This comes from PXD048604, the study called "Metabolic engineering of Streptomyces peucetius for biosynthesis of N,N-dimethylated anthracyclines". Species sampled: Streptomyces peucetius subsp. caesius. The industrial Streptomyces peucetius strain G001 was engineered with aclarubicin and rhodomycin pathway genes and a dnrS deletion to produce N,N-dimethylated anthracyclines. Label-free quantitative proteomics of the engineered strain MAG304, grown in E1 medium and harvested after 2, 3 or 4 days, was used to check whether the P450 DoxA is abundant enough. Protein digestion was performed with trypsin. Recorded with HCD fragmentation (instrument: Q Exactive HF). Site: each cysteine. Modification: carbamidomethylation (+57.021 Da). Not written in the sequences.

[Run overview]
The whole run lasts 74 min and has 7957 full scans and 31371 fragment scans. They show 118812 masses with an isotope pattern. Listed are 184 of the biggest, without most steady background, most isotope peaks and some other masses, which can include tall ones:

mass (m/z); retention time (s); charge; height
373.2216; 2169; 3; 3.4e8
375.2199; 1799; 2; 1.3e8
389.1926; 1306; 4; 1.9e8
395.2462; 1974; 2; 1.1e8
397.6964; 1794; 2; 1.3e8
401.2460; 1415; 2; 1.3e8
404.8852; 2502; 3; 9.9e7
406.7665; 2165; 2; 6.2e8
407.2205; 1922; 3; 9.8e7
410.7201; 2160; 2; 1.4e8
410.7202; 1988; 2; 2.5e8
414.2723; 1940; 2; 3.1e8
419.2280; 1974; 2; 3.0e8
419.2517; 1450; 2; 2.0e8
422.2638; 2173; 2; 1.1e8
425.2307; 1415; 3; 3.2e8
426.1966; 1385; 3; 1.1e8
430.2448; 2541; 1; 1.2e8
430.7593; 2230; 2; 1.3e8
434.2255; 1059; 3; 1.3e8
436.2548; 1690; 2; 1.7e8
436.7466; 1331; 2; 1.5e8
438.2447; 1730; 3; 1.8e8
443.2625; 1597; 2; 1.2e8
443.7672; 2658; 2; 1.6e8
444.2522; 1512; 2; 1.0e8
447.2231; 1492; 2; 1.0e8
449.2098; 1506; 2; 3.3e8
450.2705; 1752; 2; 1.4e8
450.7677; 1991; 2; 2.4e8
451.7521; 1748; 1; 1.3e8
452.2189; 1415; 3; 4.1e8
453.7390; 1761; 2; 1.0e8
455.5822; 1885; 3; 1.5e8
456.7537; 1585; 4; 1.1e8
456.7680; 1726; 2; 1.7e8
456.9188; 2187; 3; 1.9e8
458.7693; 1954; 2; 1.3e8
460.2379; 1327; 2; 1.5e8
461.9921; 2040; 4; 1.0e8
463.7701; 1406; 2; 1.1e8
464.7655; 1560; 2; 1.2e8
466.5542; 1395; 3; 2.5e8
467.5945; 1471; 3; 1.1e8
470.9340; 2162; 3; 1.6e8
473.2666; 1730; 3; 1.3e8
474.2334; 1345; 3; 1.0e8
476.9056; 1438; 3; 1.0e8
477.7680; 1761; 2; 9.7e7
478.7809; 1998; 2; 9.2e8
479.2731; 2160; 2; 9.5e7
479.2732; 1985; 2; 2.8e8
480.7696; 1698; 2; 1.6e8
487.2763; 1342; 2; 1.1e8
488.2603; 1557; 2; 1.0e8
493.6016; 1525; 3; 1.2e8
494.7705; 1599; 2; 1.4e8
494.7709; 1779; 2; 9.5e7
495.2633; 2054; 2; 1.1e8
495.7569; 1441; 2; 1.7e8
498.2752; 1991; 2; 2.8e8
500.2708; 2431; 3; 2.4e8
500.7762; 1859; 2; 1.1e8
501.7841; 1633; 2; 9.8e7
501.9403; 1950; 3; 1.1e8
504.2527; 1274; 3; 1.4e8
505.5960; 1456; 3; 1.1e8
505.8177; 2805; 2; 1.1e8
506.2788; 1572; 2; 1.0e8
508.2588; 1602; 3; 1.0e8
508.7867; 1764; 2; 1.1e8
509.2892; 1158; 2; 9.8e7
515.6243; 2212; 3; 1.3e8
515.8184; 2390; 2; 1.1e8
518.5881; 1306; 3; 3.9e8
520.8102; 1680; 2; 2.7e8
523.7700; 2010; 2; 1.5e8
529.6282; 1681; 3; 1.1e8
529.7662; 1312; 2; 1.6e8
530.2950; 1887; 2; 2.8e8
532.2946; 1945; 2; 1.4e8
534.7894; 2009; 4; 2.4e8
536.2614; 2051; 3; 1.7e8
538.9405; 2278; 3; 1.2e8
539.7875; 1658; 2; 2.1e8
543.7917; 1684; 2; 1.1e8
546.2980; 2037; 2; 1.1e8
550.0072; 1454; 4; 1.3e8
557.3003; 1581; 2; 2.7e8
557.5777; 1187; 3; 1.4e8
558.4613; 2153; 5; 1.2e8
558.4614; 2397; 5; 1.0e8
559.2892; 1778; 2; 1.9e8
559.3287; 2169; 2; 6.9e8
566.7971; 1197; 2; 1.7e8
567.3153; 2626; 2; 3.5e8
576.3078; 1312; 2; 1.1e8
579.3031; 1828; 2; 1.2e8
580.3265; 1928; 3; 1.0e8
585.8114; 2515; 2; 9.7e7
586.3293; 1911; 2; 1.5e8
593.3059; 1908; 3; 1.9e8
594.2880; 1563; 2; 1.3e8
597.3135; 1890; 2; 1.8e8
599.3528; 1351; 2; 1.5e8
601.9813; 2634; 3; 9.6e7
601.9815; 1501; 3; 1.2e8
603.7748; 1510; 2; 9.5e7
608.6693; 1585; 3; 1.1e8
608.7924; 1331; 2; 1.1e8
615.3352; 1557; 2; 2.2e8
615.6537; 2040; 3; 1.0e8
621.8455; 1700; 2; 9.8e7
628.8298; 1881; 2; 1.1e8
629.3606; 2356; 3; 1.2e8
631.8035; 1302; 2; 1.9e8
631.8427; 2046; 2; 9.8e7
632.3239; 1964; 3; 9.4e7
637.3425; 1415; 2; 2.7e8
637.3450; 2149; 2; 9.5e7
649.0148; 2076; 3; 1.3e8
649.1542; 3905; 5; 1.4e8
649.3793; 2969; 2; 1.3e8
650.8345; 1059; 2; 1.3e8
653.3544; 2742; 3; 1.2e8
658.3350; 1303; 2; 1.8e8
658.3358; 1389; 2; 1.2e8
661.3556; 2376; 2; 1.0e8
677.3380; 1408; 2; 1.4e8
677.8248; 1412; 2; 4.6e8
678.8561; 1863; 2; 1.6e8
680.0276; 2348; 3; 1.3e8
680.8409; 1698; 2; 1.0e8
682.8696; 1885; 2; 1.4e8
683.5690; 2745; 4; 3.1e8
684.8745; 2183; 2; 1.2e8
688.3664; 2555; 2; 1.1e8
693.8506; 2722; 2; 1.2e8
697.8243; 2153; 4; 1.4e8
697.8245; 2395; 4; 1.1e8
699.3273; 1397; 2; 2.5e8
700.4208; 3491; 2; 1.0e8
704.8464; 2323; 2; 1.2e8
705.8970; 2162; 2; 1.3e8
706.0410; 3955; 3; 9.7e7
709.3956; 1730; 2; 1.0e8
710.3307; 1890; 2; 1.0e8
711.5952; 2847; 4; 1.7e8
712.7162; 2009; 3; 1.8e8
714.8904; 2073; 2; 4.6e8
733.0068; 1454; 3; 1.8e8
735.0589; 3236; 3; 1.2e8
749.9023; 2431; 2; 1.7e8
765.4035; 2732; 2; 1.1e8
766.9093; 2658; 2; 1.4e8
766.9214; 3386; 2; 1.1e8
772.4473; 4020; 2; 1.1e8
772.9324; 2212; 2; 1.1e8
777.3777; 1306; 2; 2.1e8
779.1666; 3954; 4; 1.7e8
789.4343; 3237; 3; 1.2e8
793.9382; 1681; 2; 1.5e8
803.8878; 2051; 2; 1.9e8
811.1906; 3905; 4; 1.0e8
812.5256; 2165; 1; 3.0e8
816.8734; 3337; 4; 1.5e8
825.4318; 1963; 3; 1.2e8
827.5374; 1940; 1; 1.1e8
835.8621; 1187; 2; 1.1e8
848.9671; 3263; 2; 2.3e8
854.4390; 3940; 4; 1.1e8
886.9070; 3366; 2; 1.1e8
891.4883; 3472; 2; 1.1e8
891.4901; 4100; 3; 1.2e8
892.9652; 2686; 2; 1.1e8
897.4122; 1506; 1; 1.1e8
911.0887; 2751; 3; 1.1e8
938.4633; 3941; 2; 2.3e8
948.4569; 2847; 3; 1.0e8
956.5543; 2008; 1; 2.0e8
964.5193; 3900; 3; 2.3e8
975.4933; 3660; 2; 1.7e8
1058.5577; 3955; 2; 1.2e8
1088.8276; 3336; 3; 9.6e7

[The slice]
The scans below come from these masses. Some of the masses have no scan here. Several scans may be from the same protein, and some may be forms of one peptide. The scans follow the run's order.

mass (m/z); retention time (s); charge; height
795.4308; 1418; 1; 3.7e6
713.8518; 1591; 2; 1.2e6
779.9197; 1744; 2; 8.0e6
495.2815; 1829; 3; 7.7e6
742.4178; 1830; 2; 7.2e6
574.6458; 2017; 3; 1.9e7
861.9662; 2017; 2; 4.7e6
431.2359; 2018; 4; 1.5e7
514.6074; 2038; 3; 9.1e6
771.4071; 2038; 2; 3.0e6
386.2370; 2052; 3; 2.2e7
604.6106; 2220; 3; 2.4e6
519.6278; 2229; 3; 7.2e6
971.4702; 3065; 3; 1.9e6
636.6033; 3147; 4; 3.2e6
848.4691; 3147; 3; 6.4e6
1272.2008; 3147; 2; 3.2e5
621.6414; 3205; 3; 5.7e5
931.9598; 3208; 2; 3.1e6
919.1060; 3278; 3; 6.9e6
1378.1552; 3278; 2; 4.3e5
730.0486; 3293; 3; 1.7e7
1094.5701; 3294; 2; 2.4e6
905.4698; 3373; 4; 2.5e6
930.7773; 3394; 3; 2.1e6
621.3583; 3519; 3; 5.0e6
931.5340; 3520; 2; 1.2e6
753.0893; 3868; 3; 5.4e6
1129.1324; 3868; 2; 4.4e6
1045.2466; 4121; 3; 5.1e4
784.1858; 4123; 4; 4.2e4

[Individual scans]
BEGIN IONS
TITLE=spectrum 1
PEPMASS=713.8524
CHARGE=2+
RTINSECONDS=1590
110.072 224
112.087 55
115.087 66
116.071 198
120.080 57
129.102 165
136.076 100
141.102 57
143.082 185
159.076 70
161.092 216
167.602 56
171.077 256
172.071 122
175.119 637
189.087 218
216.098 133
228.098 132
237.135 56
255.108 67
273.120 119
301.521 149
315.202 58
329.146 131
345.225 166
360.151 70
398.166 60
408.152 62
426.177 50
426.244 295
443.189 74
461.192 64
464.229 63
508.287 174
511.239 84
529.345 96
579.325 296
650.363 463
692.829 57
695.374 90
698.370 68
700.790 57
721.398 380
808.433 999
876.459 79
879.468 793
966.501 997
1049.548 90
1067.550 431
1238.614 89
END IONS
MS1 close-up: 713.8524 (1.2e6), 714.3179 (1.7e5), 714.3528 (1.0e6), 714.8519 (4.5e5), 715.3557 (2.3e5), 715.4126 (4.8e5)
Top hit: STGNTSASAAAYAVR
Probability correct: 99%
Peak assignments:
ion	m/z
Imm-R-NH3	112.087
AA-CO internal	115.087
Imm-Y	136.076
AA internal	143.082
TG internal	159.076
a2	161.092
b2-H2O	171.077
GN internal	172.071
y1	175.119
b2	189.087
NT internal	216.098
b3-H2O	228.098
TGN-H2O internal	255.108
TGN internal	273.120
y3	345.225
b4	360.151
b5-H2O	443.189
y4	508.287
y5	579.325
y6	650.363
y7	721.398
y8	808.433
y9	879.468
y10	966.501
y11	1067.550
y13	1238.614

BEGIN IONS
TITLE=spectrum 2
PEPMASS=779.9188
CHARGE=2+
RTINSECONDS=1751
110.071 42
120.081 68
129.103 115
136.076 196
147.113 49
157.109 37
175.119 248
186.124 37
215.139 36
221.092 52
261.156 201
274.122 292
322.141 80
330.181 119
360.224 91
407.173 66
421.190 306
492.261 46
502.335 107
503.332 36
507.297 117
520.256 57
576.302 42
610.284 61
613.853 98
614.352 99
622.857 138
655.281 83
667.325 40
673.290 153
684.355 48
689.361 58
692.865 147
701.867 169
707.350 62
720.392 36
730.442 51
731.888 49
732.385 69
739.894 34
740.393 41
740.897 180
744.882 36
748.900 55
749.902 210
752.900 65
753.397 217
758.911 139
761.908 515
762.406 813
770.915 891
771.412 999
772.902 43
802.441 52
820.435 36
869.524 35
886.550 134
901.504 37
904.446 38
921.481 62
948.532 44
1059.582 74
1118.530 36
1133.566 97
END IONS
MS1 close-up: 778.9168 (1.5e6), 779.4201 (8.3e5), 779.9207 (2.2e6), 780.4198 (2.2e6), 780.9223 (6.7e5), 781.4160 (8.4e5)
Top hit: QADRSDRVEITLR
Probability correct: 90%
Peak assignments:
ion	m/z
y1-H2O	157.109
y1	175.119
y4	502.335
b9-H2O²⁺	520.256
y10-H2O²⁺	613.853
y5-NH3	614.352
y10²⁺	622.857
b6-H2O	655.281
b6	673.290
b12-NH3²⁺	684.355
b12²⁺	692.865
y6	730.442
p-H2O²⁺	770.915
p-NH3²⁺	771.412
y7-NH3	869.524
y7	886.550

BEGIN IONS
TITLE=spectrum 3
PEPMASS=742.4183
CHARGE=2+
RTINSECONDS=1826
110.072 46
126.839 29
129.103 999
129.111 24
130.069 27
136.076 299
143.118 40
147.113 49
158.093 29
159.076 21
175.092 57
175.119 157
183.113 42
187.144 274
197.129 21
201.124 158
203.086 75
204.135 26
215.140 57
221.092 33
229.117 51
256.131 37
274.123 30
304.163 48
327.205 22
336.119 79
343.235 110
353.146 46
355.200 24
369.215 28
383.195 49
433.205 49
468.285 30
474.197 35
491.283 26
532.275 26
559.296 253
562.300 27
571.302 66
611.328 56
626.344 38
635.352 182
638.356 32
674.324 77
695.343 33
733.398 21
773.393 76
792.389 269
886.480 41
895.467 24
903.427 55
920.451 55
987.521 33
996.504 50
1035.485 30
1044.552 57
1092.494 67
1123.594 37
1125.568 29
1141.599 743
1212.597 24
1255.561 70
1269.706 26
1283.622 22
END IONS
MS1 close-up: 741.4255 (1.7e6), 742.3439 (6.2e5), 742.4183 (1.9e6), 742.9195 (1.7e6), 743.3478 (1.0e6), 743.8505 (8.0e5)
Top hit: TIKPGTLVDGAAGQR
Probability correct: 99%
Peak assignments:
ion	m/z
y1-NH3	158.093
GT internal	159.076
y1	175.119
a2	187.144
b2-H2O	197.129
b2	215.140
PGT internal	256.131
b3	343.235
PGTL internal	369.215
PGTLV internal	468.285
y6	559.296
y12-H2O²⁺	562.300
y12²⁺	571.302
y13-H2O²⁺	626.344
y13²⁺	635.352
y7	674.324
y8	773.393
y9	886.480
y10	987.521
y11	1044.552
y12-H2O	1123.594
y12	1141.599
Another precursor seems to contribute: EVYGDQPYVEER [z=2] - b2 229.117, y2 304.163, y3 433.205, y4 532.275, y5 695.343, y6 792.389, y7 920.451, y9 1092.494, y10 1255.561

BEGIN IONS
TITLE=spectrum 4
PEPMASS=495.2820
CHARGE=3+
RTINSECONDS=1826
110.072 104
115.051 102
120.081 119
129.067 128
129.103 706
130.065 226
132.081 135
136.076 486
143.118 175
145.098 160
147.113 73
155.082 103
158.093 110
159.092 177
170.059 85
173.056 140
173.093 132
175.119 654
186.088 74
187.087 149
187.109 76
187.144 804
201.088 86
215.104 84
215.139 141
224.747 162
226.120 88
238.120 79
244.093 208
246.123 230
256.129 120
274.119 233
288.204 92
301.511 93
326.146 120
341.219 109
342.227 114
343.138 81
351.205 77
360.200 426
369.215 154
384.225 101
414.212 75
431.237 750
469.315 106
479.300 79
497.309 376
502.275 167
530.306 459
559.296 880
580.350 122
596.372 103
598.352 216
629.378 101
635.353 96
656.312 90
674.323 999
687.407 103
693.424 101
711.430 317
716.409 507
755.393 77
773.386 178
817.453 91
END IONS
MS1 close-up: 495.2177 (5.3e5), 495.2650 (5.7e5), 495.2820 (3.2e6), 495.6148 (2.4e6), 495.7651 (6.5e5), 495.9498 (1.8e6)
Same neutral mass as scan 3, at another charge and at about the same time. The peaks in common include scan 3's b2, y1, y6, y7, y8 and y13²⁺.
Top hit: TIKPGTLVDGAAGQR
Probability correct: 99%
Peak assignments:
ion	m/z
GA internal	129.067
PG internal	155.082
y1-NH3	158.093
DG internal	173.056
y1	175.119
GQ internal	186.088
VD-CO internal	187.109
a2	187.144
VD internal	215.104
b2	215.139
PGT-H2O internal	238.120
DGA internal	244.093
PGT internal	256.129
y3	360.200
PGTL internal	369.215
KPGT internal	384.225
y4-NH3	414.212
y4	431.237
a5	469.315
b5-H2O	479.300
b5	497.309
y5	502.275
y6	559.296
b6-H2O	580.350
b6	598.352
y13²⁺	635.353
y7-H2O	656.312
y7	674.323
b7-H2O	693.424
y8	773.386

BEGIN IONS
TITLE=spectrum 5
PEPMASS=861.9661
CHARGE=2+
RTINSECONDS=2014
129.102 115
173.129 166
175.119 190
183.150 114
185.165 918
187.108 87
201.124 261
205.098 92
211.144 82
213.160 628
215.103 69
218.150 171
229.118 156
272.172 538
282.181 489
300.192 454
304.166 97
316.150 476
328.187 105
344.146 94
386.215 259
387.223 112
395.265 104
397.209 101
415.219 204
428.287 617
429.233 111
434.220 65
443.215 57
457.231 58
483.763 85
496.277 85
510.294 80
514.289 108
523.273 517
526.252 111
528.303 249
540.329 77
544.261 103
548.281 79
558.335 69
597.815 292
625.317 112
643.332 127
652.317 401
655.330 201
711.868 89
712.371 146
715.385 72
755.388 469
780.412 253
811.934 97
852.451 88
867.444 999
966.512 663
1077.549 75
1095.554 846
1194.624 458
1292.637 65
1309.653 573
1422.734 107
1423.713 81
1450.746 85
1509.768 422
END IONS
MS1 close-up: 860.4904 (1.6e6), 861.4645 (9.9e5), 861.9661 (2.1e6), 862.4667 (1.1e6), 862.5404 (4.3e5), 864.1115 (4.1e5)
Top hit: VISLDVEVSKEHNPR picked at isotope +1
Probability correct: 99%
Peak assignments:
ion	m/z
IS-CO internal	173.129
y1	175.119
a2	185.165
VS internal	187.108
IS internal	201.124
b2	213.160
DV internal	215.103
LD internal	229.118
y2	272.172
b3-H2O	282.181
b3	300.192
SLD internal	316.150
LDV internal	328.187
DVE internal	344.146
y3	386.215
b4-H2O	395.265
SLDV internal	415.219
ISLD internal	429.233
DVEV internal	443.215
LDVE internal	457.231
y8²⁺	483.763
b5-H2O	510.294
y4	523.273
b5	528.303
y9²⁺	548.281
y10²⁺	597.815
y5	652.317
y11²⁺	655.330
y12²⁺	711.868
y12²⁺ isotope	712.371
y13²⁺	755.388
y6	780.412
y14²⁺	811.934
p-H2O²⁺	852.451
y7	867.444
y8	966.512
y9-H2O	1077.549
y9	1095.554
y10	1194.624
y11	1309.653
y12	1422.734
b13	1450.746
y13	1509.768

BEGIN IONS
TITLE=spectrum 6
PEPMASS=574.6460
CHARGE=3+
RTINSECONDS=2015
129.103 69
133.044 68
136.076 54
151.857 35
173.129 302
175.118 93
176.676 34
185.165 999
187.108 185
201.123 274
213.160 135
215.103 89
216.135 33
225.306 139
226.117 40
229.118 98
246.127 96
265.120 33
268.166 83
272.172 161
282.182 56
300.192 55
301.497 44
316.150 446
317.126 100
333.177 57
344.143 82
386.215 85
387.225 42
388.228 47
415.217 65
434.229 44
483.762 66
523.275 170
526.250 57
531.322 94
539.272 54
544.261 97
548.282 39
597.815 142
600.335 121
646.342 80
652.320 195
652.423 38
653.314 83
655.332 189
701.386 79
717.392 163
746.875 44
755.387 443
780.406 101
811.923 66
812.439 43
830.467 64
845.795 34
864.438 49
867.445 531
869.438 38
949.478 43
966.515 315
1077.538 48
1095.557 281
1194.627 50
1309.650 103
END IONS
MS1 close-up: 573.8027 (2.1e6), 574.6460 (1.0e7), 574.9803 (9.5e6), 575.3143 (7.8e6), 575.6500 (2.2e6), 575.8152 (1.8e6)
Top hit: VISLDVEVSKEHNPR
Probability correct: 99%
Peak assignments:
ion	m/z
IS-CO internal	173.129
y1	175.118
a2	185.165
VS internal	187.108
IS internal	201.123
b2	213.160
DV internal	215.103
SK internal	216.135
LD internal	229.118
y2	272.172
b3-H2O	282.182
b3	300.192
SLD internal	316.150
DVE internal	344.143
y3	386.215
SLDV internal	415.217
y7²⁺	434.229
y8²⁺	483.762
y4	523.275
y9-H2O²⁺	539.272
y9²⁺	548.282
y10²⁺	597.815
b11²⁺	600.335
y5	652.320
y11²⁺	655.332
y13-NH3²⁺	746.875
y13²⁺	755.387
y6	780.406
y14²⁺	811.923
y7	867.445
y8-NH3	949.478
y8	966.515
y9-H2O	1077.538
y9	1095.557
y10	1194.627
y11	1309.650

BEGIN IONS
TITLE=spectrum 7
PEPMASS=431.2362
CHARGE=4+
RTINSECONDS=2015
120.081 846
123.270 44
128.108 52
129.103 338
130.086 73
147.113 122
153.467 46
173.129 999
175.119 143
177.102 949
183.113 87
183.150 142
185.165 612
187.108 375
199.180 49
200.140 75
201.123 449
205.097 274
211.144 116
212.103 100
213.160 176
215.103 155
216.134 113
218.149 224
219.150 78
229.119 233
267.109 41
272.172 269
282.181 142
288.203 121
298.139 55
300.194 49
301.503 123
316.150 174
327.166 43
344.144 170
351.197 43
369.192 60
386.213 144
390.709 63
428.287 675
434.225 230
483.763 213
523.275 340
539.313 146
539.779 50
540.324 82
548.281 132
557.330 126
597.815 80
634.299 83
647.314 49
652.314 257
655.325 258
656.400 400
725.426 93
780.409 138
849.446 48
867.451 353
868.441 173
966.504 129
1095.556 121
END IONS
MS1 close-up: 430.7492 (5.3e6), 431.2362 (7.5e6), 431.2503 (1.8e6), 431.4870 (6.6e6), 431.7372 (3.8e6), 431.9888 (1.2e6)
Same neutral mass as scan 6, in a different charge state and at about the same time. Shared peaks include that scan's y7, y7²⁺, y8, y8²⁺, y9, y9²⁺, y10²⁺ and y11²⁺.
Top hit: VISLDVEVSKEHNPR
Probability correct: 99%
Peak assignments:
ion	m/z
y1	175.119
a2	185.165
b2	213.160
y2	272.172
b3-H2O	282.181
SLD-H2O internal	298.139
b3	300.194
SLD internal	316.150
DVE internal	344.144
y3-NH3	369.192
y3	386.213
y6²⁺	390.709
y7²⁺	434.225
y8²⁺	483.763
y4	523.275
y9²⁺	548.281
y10²⁺	597.815
y5-H2O	634.299
y5	652.314
y11²⁺	655.325
y6	780.409
y7-H2O	849.446
y7	867.451
y8	966.504
y9	1095.556

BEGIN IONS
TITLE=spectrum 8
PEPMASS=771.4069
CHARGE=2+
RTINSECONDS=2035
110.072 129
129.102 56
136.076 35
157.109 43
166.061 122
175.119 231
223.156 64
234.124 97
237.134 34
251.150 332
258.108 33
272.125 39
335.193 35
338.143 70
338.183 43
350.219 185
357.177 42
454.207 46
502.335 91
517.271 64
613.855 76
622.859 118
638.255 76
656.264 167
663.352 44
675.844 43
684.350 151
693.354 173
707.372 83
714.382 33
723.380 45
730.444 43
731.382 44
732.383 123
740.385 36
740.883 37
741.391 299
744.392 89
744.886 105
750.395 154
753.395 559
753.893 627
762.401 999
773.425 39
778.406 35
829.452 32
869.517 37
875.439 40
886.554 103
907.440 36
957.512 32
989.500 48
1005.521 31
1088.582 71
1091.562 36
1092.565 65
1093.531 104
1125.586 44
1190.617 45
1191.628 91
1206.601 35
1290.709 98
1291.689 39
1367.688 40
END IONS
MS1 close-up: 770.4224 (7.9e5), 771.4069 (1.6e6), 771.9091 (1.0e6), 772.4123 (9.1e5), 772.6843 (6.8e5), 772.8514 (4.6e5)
Against scan 2, this peptide measures about 17.02 Da lighter. The peaks in common include that scan's y1, y4, y6, y7 and y10²⁺. Shifted by that mass, divided by the ion's charge: scan 2's b6 to 656.264, b12²⁺ to 684.350.
Top hit: (-17.03)-QADRSDRVEITLR
Probability correct: 99%
Peak assignments:
ion	m/z
y1-H2O	157.109
y1	175.119
b4	454.207
y4	502.335
y10-H2O²⁺	613.855
y10²⁺	622.859
b6-H2O	638.255
b6	656.264
b12-NH3²⁺	675.844
b12²⁺	684.350
y12-NH3²⁺	707.372
y6	730.444
p-H2O²⁺	762.401
y7-NH3	869.517
y7	886.554
b12	1367.688

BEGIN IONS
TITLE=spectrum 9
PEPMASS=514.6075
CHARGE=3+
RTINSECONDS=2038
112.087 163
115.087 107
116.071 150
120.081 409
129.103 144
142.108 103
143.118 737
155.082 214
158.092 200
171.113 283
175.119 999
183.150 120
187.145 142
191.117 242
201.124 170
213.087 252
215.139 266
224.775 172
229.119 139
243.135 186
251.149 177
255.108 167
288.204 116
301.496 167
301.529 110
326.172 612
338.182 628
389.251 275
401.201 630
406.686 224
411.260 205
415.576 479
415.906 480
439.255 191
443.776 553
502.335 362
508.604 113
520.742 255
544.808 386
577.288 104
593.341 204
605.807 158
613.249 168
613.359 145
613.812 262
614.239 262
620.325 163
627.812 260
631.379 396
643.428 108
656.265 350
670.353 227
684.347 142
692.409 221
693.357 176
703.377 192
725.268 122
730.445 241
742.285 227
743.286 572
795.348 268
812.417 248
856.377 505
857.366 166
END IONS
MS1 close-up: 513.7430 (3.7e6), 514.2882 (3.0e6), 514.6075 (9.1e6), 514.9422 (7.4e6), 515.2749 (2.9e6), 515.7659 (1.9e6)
The same neutral mass as scan 8, in a different charge state and at about the same time. Recurring here: scan 8's b6, b12²⁺, y1, y4 and y6.
Top hit: (-17.03)-QADRSDRVEITLR
Probability correct: 99%
Peak assignments:
ion	m/z
Imm-R-NH3	112.087
a2	155.082
y1-NH3	158.092
y1	175.119
y2	288.204
y3	389.251
b7²⁺	406.686
y10³⁺	415.576
y7²⁺	443.776
y4	502.335
p-H2O³⁺	508.604
b9²⁺	520.742
y9²⁺	544.808
b10²⁺	577.288
b11²⁺	627.812
y5	631.379
b6	656.265
b12²⁺	684.347
y6	730.445
b7-NH3	795.348

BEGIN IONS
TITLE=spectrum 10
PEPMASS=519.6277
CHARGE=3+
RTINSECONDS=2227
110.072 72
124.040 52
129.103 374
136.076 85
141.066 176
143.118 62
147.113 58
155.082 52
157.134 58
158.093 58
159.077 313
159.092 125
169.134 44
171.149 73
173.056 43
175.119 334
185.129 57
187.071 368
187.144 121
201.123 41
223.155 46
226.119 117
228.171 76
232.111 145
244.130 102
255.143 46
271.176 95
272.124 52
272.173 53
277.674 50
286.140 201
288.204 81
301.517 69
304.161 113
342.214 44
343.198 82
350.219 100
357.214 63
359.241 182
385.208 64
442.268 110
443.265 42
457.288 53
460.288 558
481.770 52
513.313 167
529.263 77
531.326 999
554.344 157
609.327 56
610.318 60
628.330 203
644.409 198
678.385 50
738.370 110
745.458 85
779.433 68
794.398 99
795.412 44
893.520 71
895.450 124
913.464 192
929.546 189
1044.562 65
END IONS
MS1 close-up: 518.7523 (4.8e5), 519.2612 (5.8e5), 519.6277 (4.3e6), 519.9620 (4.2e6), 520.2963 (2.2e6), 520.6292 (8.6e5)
Top hit: GEVVKDPSTIATAIR
Probability correct: 99%
Peak assignments:
ion	m/z
IA-CO internal	157.134
y1-NH3	158.093
a2	159.077
y1	175.119
IA internal	185.129
b2	187.071
VK internal	228.171
KD internal	244.130
y2-NH3	271.176
b3	286.140
y2	288.204
y3-NH3	342.214
VKD internal	343.198
a4	357.214
y3	359.241
b4	385.208
VVKD internal	442.268
y4-NH3	443.265
y4	460.288
y5	531.326
b6-H2O	610.318
b6	628.330
y6	644.409
y7	745.458
b8-H2O	794.398
b9-H2O	895.450
b9	913.464
y9	929.546
y10	1044.562

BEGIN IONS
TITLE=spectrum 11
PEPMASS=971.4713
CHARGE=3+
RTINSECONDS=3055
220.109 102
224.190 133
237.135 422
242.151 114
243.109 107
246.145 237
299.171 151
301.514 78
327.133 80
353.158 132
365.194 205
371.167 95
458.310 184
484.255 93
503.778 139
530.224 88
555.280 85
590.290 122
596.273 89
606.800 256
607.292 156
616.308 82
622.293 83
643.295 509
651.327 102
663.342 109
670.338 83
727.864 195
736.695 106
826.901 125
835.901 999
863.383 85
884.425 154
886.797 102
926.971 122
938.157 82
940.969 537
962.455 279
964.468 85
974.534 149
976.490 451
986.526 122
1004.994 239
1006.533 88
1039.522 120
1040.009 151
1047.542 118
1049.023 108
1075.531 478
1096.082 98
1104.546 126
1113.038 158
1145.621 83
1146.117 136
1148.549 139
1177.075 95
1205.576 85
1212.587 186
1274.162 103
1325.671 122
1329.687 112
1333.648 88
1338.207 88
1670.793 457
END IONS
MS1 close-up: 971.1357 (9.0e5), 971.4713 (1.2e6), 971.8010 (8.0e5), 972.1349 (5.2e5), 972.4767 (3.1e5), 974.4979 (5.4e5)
Top hit: RHAYDYGVIHLETDPLAGSEAGGAGGALGG picked at isotope +1
Probability correct: 99%
Peak assignments:
ion	m/z
LAG internal	242.151
GGAG internal	243.109
y3	246.145
y4-H2O	299.171
PLAGSE internal	555.280
b10²⁺	606.800
y9	616.308
b5	643.295
b11²⁺	663.342
b12²⁺	727.864
b14-H2O²⁺	826.901
b14²⁺	835.901
b7	863.383
b15²⁺	884.425
b16²⁺	940.969
b8	962.455
b17²⁺	976.490
b18²⁺	1004.994
b19-H2O²⁺	1039.522
b19-NH3²⁺	1040.009
a9	1047.542
b9	1075.531
b20²⁺	1113.038
b21²⁺	1148.549
b22²⁺	1177.075
b23²⁺	1205.576
b10	1212.587
b11	1325.671
b27²⁺	1333.648
b14	1670.793

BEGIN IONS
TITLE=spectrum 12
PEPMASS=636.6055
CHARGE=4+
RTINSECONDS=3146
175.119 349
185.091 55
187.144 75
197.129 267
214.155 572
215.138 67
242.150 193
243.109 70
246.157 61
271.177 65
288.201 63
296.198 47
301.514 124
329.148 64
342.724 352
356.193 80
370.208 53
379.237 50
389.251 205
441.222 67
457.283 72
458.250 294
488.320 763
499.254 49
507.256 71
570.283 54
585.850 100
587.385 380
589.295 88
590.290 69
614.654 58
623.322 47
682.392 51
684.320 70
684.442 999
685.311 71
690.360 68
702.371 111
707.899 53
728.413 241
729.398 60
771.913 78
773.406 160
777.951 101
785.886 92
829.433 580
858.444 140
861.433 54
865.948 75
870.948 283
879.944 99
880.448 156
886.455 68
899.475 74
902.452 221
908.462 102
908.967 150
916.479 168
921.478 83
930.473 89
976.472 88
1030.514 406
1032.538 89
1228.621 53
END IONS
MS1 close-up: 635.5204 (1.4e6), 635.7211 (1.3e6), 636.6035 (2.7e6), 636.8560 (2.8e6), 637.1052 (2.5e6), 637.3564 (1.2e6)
Top hit: GIIEEYRDRLPVTDTTPVVTLR
Probability correct: 99%
Peak assignments:
ion	m/z
y1	175.119
TL-CO internal	187.144
PV internal	197.129
TL internal	215.138
y2-NH3	271.177
y2	288.201
PVV internal	296.198
y6²⁺	342.724
y3	389.251
y4	488.320
y5	587.385
b10²⁺	623.322
y6	684.442
b13²⁺	771.913
b14²⁺	829.433
b7	861.433
b15-H2O²⁺	870.948
b15²⁺	879.944
b15²⁺ isotope	880.448
b16-H2O²⁺	921.478
b16²⁺	930.473
b8	976.472
b10-NH3	1228.621

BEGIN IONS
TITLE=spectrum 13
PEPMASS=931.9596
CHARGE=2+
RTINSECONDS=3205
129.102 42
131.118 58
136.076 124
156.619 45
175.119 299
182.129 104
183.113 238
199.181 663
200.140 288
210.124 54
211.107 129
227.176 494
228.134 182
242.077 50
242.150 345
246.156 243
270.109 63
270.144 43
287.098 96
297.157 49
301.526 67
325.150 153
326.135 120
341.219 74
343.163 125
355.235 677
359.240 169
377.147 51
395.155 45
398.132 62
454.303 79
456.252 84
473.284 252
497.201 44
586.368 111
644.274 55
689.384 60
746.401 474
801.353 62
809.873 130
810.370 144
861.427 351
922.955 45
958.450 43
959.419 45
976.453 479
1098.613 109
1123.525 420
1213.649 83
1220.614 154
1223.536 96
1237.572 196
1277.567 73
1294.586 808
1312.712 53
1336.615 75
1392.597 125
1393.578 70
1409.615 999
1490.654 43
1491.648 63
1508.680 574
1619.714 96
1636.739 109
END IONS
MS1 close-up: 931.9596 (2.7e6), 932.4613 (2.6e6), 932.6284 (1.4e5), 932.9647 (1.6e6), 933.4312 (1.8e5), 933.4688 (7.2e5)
Top hit: ILQVDGNFDDCLNLAR
Probability correct: 99%
Peak assignments:
ion	m/z
y1	175.119
a2	199.181
QV-CO internal	200.140
b2	227.176
QV internal	228.134
LQ internal	242.150
y2	246.156
DGN internal	287.098
LQV internal	341.219
QVD internal	343.163
b3	355.235
y3	359.240
NFD internal	377.147
b4	454.303
y4	473.284
y5	586.368
y6	746.401
y14-H2O²⁺	809.873
y14-H2O²⁺ isotope	810.370
y7	861.427
p-H2O²⁺	922.955
y8-H2O	958.450
y8-NH3	959.419
y8	976.453
y9	1123.525
y10	1237.572
y11	1294.586
y12-NH3	1392.597
y12	1409.615
y13-NH3	1491.648
y13	1508.680
y14-NH3	1619.714
y14	1636.739

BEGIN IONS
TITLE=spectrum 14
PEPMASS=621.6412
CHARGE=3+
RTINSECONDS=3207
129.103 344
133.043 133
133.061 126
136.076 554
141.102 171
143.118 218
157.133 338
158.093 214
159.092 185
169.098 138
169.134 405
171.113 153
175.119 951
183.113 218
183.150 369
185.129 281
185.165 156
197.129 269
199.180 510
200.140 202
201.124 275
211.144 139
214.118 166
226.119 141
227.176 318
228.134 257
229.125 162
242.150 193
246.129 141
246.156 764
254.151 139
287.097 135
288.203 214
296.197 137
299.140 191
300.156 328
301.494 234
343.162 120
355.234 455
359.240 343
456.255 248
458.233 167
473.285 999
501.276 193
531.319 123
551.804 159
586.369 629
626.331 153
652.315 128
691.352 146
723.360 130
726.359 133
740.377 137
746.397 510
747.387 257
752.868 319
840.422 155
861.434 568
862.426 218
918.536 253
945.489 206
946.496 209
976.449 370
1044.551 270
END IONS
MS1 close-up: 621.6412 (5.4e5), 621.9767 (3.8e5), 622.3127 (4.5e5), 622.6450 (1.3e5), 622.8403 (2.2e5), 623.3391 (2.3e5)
Same neutral mass as scan 13, at another charge and at about the same time. Shared peaks include that scan's b3, y1, y2, y3, y4, y5, y6 and y8.
Top hit: ILQVDGNFDDCLNLAR
Probability correct: 99%
Peak assignments:
ion	m/z
Imm-C(cam)	133.043
LA-CO internal	157.133
y1-NH3	158.093
y1	175.119
LA internal	185.129
a2	199.180
QV-CO internal	200.140
b2	227.176
QV internal	228.134
LQ internal	242.150
y2	246.156
DGN internal	287.097
QVD internal	343.162
b3	355.234
y3	359.240
y4-NH3	456.255
y4	473.285
y5	586.369
b7-NH3	723.360
y6	746.397
y8	976.449

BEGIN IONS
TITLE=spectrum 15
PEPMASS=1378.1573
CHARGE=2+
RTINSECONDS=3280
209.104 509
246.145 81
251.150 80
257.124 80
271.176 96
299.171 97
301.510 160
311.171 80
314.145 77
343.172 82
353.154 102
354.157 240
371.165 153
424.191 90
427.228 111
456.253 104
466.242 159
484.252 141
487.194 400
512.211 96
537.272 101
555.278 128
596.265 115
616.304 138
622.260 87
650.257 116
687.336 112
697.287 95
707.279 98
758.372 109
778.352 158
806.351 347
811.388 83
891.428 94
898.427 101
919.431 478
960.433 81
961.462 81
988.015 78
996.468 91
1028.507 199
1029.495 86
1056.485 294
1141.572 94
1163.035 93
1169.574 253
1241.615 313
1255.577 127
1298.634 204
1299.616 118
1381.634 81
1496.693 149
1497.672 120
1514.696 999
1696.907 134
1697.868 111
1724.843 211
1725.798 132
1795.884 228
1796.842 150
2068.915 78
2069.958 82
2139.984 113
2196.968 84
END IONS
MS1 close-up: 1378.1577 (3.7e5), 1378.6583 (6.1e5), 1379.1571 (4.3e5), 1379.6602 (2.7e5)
Top hit: HAYDYGVIHLETDPLAGSEAGGAGGALGG
Probability correct: 99%
Peak assignments:
ion	m/z
b2	209.104
y3	246.145
IH internal	251.150
AGGA internal	257.124
y4-H2O	299.171
b3-H2O	354.157
b4	487.194
PLAGSE internal	555.278
y9	616.304
a5	622.260
b5	650.257
y10	687.336
b6	707.279
a7	778.352
b7	806.351
b16²⁺	898.427
b8	919.431
y13	960.433
b18-H2O²⁺	961.462
b9	1056.485
a10	1141.572
b23²⁺	1163.035
b10	1169.574
y16	1241.615
b26²⁺	1255.577
b11	1298.634
b12-H2O	1381.634
b13-H2O	1496.693
b13	1514.696
b15	1724.843
b16	1795.884
b20	2139.984

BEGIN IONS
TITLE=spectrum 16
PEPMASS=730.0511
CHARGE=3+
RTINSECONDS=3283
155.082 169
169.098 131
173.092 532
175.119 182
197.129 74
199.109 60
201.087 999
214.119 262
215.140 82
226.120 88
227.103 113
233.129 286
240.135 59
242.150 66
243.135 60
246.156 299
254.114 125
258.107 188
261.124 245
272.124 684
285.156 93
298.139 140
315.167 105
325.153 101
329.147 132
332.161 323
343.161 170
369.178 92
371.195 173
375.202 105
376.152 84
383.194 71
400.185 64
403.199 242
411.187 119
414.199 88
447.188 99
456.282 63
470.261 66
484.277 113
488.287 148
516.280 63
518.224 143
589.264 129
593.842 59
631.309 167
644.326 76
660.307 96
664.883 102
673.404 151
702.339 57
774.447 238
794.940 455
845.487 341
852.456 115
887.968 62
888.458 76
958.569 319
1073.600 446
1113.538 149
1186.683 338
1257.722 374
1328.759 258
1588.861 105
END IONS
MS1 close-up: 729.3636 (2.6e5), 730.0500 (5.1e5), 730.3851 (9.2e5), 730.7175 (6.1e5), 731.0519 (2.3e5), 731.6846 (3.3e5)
Top hit: AEAAAADPYAALDLATGKLEAR
Probability correct: 99%
Peak assignments:
ion	m/z
a2	173.092
y1	175.119
b2	201.087
AAA internal	214.119
LE-CO internal	215.140
PY-CO internal	233.129
LE internal	243.135
y2	246.156
b3-H2O	254.114
AAD internal	258.107
PY internal	261.124
b3	272.124
AAAA internal	285.156
a4	315.167
b4-H2O	325.153
AAAD internal	329.147
PYA internal	332.161
b4	343.161
AALD internal	371.195
y3	375.202
DPY internal	376.152
PYAA internal	403.199
b5	414.199
ADPY internal	447.188
y4	488.287
PYAAL internal	516.280
y11²⁺	593.842
PYAALD internal	631.309
y13²⁺	664.883
y6	673.404
y7	774.447
y15²⁺	794.940
y8	845.487
y16²⁺	852.456
y17²⁺	887.968
y9	958.569
y10	1073.600
y11	1186.683
y12	1257.722
y13	1328.759
y15	1588.861

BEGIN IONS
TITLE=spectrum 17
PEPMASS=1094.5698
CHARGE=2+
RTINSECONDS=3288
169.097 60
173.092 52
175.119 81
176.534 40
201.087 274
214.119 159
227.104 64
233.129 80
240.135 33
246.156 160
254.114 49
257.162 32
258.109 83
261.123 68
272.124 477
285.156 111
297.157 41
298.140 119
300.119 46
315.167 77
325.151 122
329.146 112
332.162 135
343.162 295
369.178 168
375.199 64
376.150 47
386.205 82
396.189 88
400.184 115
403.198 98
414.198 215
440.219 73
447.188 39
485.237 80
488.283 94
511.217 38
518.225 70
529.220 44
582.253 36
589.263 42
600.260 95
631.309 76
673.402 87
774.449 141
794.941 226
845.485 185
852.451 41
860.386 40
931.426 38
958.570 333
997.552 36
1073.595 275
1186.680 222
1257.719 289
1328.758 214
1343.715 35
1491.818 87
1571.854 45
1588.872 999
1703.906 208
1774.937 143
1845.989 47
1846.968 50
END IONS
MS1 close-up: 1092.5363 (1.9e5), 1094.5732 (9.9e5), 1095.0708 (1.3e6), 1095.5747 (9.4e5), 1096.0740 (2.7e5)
Same neutral mass as scan 16, at another charge and at about the same time. Shared peaks include that scan's y9, y10, y11, y12, y13, y15, y15²⁺ and y16²⁺.
Top hit: AEAAAADPYAALDLATGKLEAR
Probability correct: 99%
Peak assignments:
ion	m/z
a2	173.092
y1	175.119
b2	201.087
AAA internal	214.119
PY-CO internal	233.129
y2	246.156
b3-H2O	254.114
AAD internal	258.109
PY internal	261.123
b3	272.124
AAAA internal	285.156
a4	315.167
b4-H2O	325.151
AAAD internal	329.146
PYA internal	332.162
b4	343.162
y3	375.199
DPY internal	376.150
a5	386.205
b5-H2O	396.189
PYAA internal	403.198
b5	414.198
ADPY internal	447.188
b6	485.237
y4	488.283
b7-H2O	582.253
b7	600.260
PYAALD internal	631.309
y6	673.402
y7	774.449
y15²⁺	794.941
y8	845.485
y16²⁺	852.451
b9	860.386
b10	931.426
y9	958.570
y10	1073.595
y11	1186.680
y12	1257.719
y13	1328.758
y14	1491.818
y15-NH3	1571.854
y15	1588.872
y16	1703.906
y17	1774.937
y18	1845.989

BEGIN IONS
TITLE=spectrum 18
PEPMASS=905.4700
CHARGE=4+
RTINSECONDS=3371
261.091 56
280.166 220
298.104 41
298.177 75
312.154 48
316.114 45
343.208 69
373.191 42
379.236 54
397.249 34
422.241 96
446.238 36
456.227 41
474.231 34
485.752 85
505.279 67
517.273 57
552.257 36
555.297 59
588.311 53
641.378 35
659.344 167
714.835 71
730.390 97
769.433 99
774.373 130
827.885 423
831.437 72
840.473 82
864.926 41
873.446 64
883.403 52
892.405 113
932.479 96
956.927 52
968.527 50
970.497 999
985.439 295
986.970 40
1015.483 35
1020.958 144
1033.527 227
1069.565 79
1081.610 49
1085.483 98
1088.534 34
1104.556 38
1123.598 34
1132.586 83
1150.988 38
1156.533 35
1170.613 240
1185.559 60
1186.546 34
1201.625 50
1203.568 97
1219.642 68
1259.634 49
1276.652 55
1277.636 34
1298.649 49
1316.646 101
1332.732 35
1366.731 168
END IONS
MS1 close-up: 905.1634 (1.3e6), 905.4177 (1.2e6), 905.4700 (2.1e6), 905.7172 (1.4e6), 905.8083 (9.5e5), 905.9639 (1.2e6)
Top hit: IVCTVTGN(+0.98)GLKDPDWAVAGAPQPVTVPVDAAAAAER picked at isotope +1
Probability correct: 75%
Not ruled out: IVCTVTGNGLKDPDWAVAGAPQPVTVPVDAAAAAER picked at isotope +2 (15%)
A deamidated peptide is hard to tell from a heavier isotope of the unmodified one.
Peak assignments for the first candidate:
ion	m/z
PVT-H2O internal	280.166
PVT internal	298.177
PVD internal	312.154
b3	373.191
PQPV internal	422.241
y4	446.238
b4-H2O	456.227
y10²⁺	485.752
y5	517.273
b5-H2O	555.297
y6	588.311
y7	659.344
y8	774.373
b16²⁺	864.926
y9	873.446
y10	970.497
y11	1069.565
y12	1170.613
b12	1259.634
y14	1366.731

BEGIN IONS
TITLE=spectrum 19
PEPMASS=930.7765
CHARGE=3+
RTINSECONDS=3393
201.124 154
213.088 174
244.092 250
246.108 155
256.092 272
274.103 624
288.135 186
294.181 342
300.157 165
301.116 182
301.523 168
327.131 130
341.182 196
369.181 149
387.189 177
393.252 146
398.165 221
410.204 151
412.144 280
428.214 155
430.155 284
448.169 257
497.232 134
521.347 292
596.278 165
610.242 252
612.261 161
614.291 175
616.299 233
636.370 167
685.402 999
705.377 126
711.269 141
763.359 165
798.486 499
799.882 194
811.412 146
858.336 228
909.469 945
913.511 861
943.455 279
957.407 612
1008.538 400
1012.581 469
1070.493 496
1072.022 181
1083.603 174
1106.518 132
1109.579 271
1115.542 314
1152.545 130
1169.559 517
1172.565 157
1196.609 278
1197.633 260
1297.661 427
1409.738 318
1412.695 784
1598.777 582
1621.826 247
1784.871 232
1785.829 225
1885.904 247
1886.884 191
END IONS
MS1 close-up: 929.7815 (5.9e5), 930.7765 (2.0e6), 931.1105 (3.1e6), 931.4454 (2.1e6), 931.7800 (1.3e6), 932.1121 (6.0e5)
Top hit: SSSGELSGTVTWWDTSTVGSEDKVFK
Probability correct: 99%
Peak assignments:
ion	m/z
b3-H2O	244.092
SGT internal	246.108
SGE-H2O internal	256.092
SGE internal	274.103
y2	294.181
GEL internal	300.157
b4-H2O	301.116
SGEL internal	387.189
y3	393.252
b5-H2O	430.155
b5	448.169
y4	521.347
y5	636.370
y14²⁺	799.882
y8	909.469
y16²⁺	943.455
y9	1008.538
y19²⁺	1072.022
y10	1109.579
y20²⁺	1115.542
y11	1196.609
y12	1297.661
y13	1412.695
y14	1598.777
y15	1784.871
y16	1885.904

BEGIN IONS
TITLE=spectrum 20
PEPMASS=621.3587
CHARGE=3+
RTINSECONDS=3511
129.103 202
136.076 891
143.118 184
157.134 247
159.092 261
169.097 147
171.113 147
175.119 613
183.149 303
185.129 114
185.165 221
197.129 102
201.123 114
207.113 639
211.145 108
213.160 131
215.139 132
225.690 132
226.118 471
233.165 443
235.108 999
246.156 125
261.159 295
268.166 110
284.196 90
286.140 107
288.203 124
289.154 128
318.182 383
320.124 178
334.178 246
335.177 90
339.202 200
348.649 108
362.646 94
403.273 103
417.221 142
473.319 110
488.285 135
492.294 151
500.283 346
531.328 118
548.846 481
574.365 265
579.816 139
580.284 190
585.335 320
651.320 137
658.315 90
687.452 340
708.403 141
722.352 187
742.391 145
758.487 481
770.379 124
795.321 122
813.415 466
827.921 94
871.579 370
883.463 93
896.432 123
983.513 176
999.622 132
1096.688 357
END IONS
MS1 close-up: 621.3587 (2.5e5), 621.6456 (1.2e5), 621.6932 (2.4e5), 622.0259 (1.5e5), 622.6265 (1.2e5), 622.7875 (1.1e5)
Top hit: YAVLFGDPQLALTAVKR
Probability correct: 99%
Peak assignments:
ion	m/z
Imm-Y	136.076
AV-CO internal	143.118
LA-CO internal	157.134
AV internal	171.113
y1	175.119
LA internal	185.129
VL-CO internal	185.165
LT-H2O internal	197.129
a2	207.113
VL internal	213.160
LT internal	215.139
PQ internal	226.118
LF-CO internal	233.165
b2	235.108
LF internal	261.159
AVL internal	284.196
LFG internal	318.182
FGD internal	320.124
b3	334.178
PQL internal	339.202
y4	473.319
y10²⁺	548.846
y5	574.365
y6	687.452
y13²⁺	708.403
y7	758.487
y8	871.579
y9	999.622
y10	1096.688

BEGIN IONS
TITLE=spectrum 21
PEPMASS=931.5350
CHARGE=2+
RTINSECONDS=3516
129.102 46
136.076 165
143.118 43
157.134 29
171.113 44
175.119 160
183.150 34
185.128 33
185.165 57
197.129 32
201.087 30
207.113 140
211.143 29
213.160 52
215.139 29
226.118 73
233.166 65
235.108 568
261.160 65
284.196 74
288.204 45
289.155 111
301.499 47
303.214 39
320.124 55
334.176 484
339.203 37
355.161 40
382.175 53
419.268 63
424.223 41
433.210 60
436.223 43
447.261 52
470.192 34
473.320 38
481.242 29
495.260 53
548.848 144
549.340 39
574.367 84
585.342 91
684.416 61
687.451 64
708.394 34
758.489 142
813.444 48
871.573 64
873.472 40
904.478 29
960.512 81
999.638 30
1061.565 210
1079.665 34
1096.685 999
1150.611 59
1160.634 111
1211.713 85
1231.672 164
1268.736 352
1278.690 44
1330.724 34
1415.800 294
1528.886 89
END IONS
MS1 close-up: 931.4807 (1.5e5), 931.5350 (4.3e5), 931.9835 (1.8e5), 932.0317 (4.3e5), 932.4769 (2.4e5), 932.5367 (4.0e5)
The same neutral mass as scan 20, at another charge and at about the same time. Shared peaks include that scan's y4, y5, y6, y7, y8, y9, y10 and y10²⁺.
Top hit: YAVLFGDPQLALTAVKR
Probability correct: 99%
Peak assignments:
ion	m/z
Imm-Y	136.076
AV-CO internal	143.118
LA-CO internal	157.134
AV internal	171.113
y1	175.119
LA internal	185.128
VL-CO internal	185.165
a2	207.113
VL internal	213.160
PQ internal	226.118
LF-CO internal	233.166
b2	235.108
LF internal	261.160
AVL internal	284.196
y2	303.214
FGD internal	320.124
b3	334.176
PQL internal	339.203
a4	419.268
LFGD internal	433.210
b4	447.261
y4	473.320
y10²⁺	548.848
y5	574.367
y6	687.451
y7	758.489
y8	871.573
y9	999.638
y10-NH3	1079.665
y10	1096.685
y11	1211.713
y12	1268.736
y13	1415.800
y14	1528.886
Another precursor seems to contribute: LTDDSVAVTFEVPAELR [z=2] - b2 215.139, y2 288.204, y7 813.444, y8 960.512, y9 1061.565, y10 1160.634, y11 1231.672

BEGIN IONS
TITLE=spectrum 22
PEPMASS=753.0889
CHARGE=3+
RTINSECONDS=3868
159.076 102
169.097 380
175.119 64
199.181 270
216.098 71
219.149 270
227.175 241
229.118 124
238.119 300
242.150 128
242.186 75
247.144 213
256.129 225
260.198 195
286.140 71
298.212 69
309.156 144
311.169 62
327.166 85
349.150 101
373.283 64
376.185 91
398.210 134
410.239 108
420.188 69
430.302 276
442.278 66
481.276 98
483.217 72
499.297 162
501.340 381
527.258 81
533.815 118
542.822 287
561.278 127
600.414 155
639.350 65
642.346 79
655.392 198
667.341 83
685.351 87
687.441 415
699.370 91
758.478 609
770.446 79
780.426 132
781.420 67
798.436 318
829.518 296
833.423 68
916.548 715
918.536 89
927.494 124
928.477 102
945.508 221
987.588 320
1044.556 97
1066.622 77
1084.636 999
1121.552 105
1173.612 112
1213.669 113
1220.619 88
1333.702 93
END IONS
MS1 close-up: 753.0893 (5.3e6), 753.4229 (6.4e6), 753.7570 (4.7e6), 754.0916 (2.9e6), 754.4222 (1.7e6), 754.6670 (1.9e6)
Top hit: LLASQEGVFVEPASAASVAGLLK
Probability correct: 99%
Peak assignments:
ion	m/z
AS internal	159.076
PA internal	169.097
a2	199.181
SQ internal	216.098
VF-CO internal	219.149
b2	227.175
VE internal	229.118
PAS-H2O internal	238.119
AGL internal	242.150
y2-H2O	242.186
VF internal	247.144
PAS internal	256.129
y2	260.198
EGV internal	286.140
b3	298.212
PASA internal	327.166
y3	373.283
FVE internal	376.185
y4	430.302
y5	501.340
y12-H2O²⁺	533.815
y12²⁺	542.822
y6	600.414
b6	642.346
y7	687.441
b7	699.370
y8	758.478
a8	770.446
b8-H2O	780.426
b8-NH3	781.420
b8	798.436
y9	829.518
y10	916.548
b9-H2O	927.494
b9-NH3	928.477
b9	945.508
y11	987.588
y12-H2O	1066.622
y12	1084.636
b11	1173.612
y13	1213.669

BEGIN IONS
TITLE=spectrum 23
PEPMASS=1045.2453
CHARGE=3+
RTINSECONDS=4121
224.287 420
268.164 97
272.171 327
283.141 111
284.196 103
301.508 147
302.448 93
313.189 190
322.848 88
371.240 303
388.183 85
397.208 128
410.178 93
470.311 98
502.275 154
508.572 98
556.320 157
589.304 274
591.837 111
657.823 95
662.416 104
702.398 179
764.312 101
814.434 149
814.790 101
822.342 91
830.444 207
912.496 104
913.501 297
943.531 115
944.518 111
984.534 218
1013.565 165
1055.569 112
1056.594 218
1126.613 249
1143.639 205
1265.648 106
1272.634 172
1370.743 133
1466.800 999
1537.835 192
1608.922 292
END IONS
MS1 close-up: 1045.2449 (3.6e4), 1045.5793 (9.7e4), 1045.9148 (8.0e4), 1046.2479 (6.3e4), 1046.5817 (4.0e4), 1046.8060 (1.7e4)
Top hit: VLAAGTTLDAVVAELTAAPSGVAAAVNETVVPR
Probability correct: 90%
Peak assignments:
ion	m/z
y2	272.171
b3	284.196
LAAG internal	313.189
y3	371.240
y4	470.311
y7	814.434
b10	913.501
y9	984.534
y10	1055.569
y11	1126.613
y15	1466.800
y16	1537.835

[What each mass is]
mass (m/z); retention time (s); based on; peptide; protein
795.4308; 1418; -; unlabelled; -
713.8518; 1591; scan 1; STGNTSASAAAYAVR; thrC
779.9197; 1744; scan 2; QADRSDRVEITLR; raiA
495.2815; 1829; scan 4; TIKPGTLVDGAAGQR; -
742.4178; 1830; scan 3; TIKPGTLVDGAAGQR; -
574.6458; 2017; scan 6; VISLDVEVSKEHNPR; raiA
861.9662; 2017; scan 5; VISLDVEVSKEHNPR picked at isotope +1; raiA
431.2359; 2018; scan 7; VISLDVEVSKEHNPR; raiA
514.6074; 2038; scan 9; (-17.03)-QADRSDRVEITLR; raiA
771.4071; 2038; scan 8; (-17.03)-QADRSDRVEITLR; raiA
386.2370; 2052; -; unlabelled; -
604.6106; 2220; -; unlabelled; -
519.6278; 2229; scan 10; GEVVKDPSTIATAIR; thrC
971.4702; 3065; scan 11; RHAYDYGVIHLETDPLAGSEAGGAGGALGG picked at isotope +1; raiA
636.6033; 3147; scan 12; GIIEEYRDRLPVTDTTPVVTLR; thrC
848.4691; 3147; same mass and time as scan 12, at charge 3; GIIEEYRDRLPVTDTTPVVTLR; thrC
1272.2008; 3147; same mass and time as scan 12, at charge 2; GIIEEYRDRLPVTDTTPVVTLR; thrC
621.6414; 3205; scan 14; ILQVDGNFDDCLNLAR; thrC
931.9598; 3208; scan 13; ILQVDGNFDDCLNLAR; thrC
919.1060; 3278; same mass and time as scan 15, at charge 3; HAYDYGVIHLETDPLAGSEAGGAGGALGG; raiA
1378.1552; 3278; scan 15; HAYDYGVIHLETDPLAGSEAGGAGGALGG; raiA
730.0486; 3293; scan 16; AEAAAADPYAALDLATGKLEAR; raiA
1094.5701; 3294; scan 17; AEAAAADPYAALDLATGKLEAR; raiA
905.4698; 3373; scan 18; IVCTVTGN(+0.98)GLKDPDWAVAGAPQPVTVPVDAAAAAER picked at isotope +1 (uncertain); thrC
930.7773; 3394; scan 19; SSSGELSGTVTWWDTSTVGSEDKVFK; -
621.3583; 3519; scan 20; YAVLFGDPQLALTAVKR; -
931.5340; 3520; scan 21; YAVLFGDPQLALTAVKR; -
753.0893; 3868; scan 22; LLASQEGVFVEPASAASVAGLLK; thrC
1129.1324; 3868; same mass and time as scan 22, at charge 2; LLASQEGVFVEPASAASVAGLLK; thrC
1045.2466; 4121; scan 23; VLAAGTTLDAVVAELTAAPSGVAAAVNETVVPR; -
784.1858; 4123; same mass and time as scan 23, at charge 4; VLAAGTTLDAVVAELTAAPSGVAAAVNETVVPR; -

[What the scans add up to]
- Scans 1, 10, 12, 13, 14, 18 and 22: 6 peptides of Threonine synthase (thrC, A0ABY6IEM2). These scans cover residues 11-32, 89-103, 132-147, 233-247, 282-304 and 317-352 of its 356 residues.
- Scans 2, 5, 6, 7, 8, 9, 11, 15, 16 and 17: 5 peptides of Ribosome hibernation promoting factor (raiA, A0ABY6I600). These scans cover residues 36-63, 71-92 and 201-230 of its 230 residues.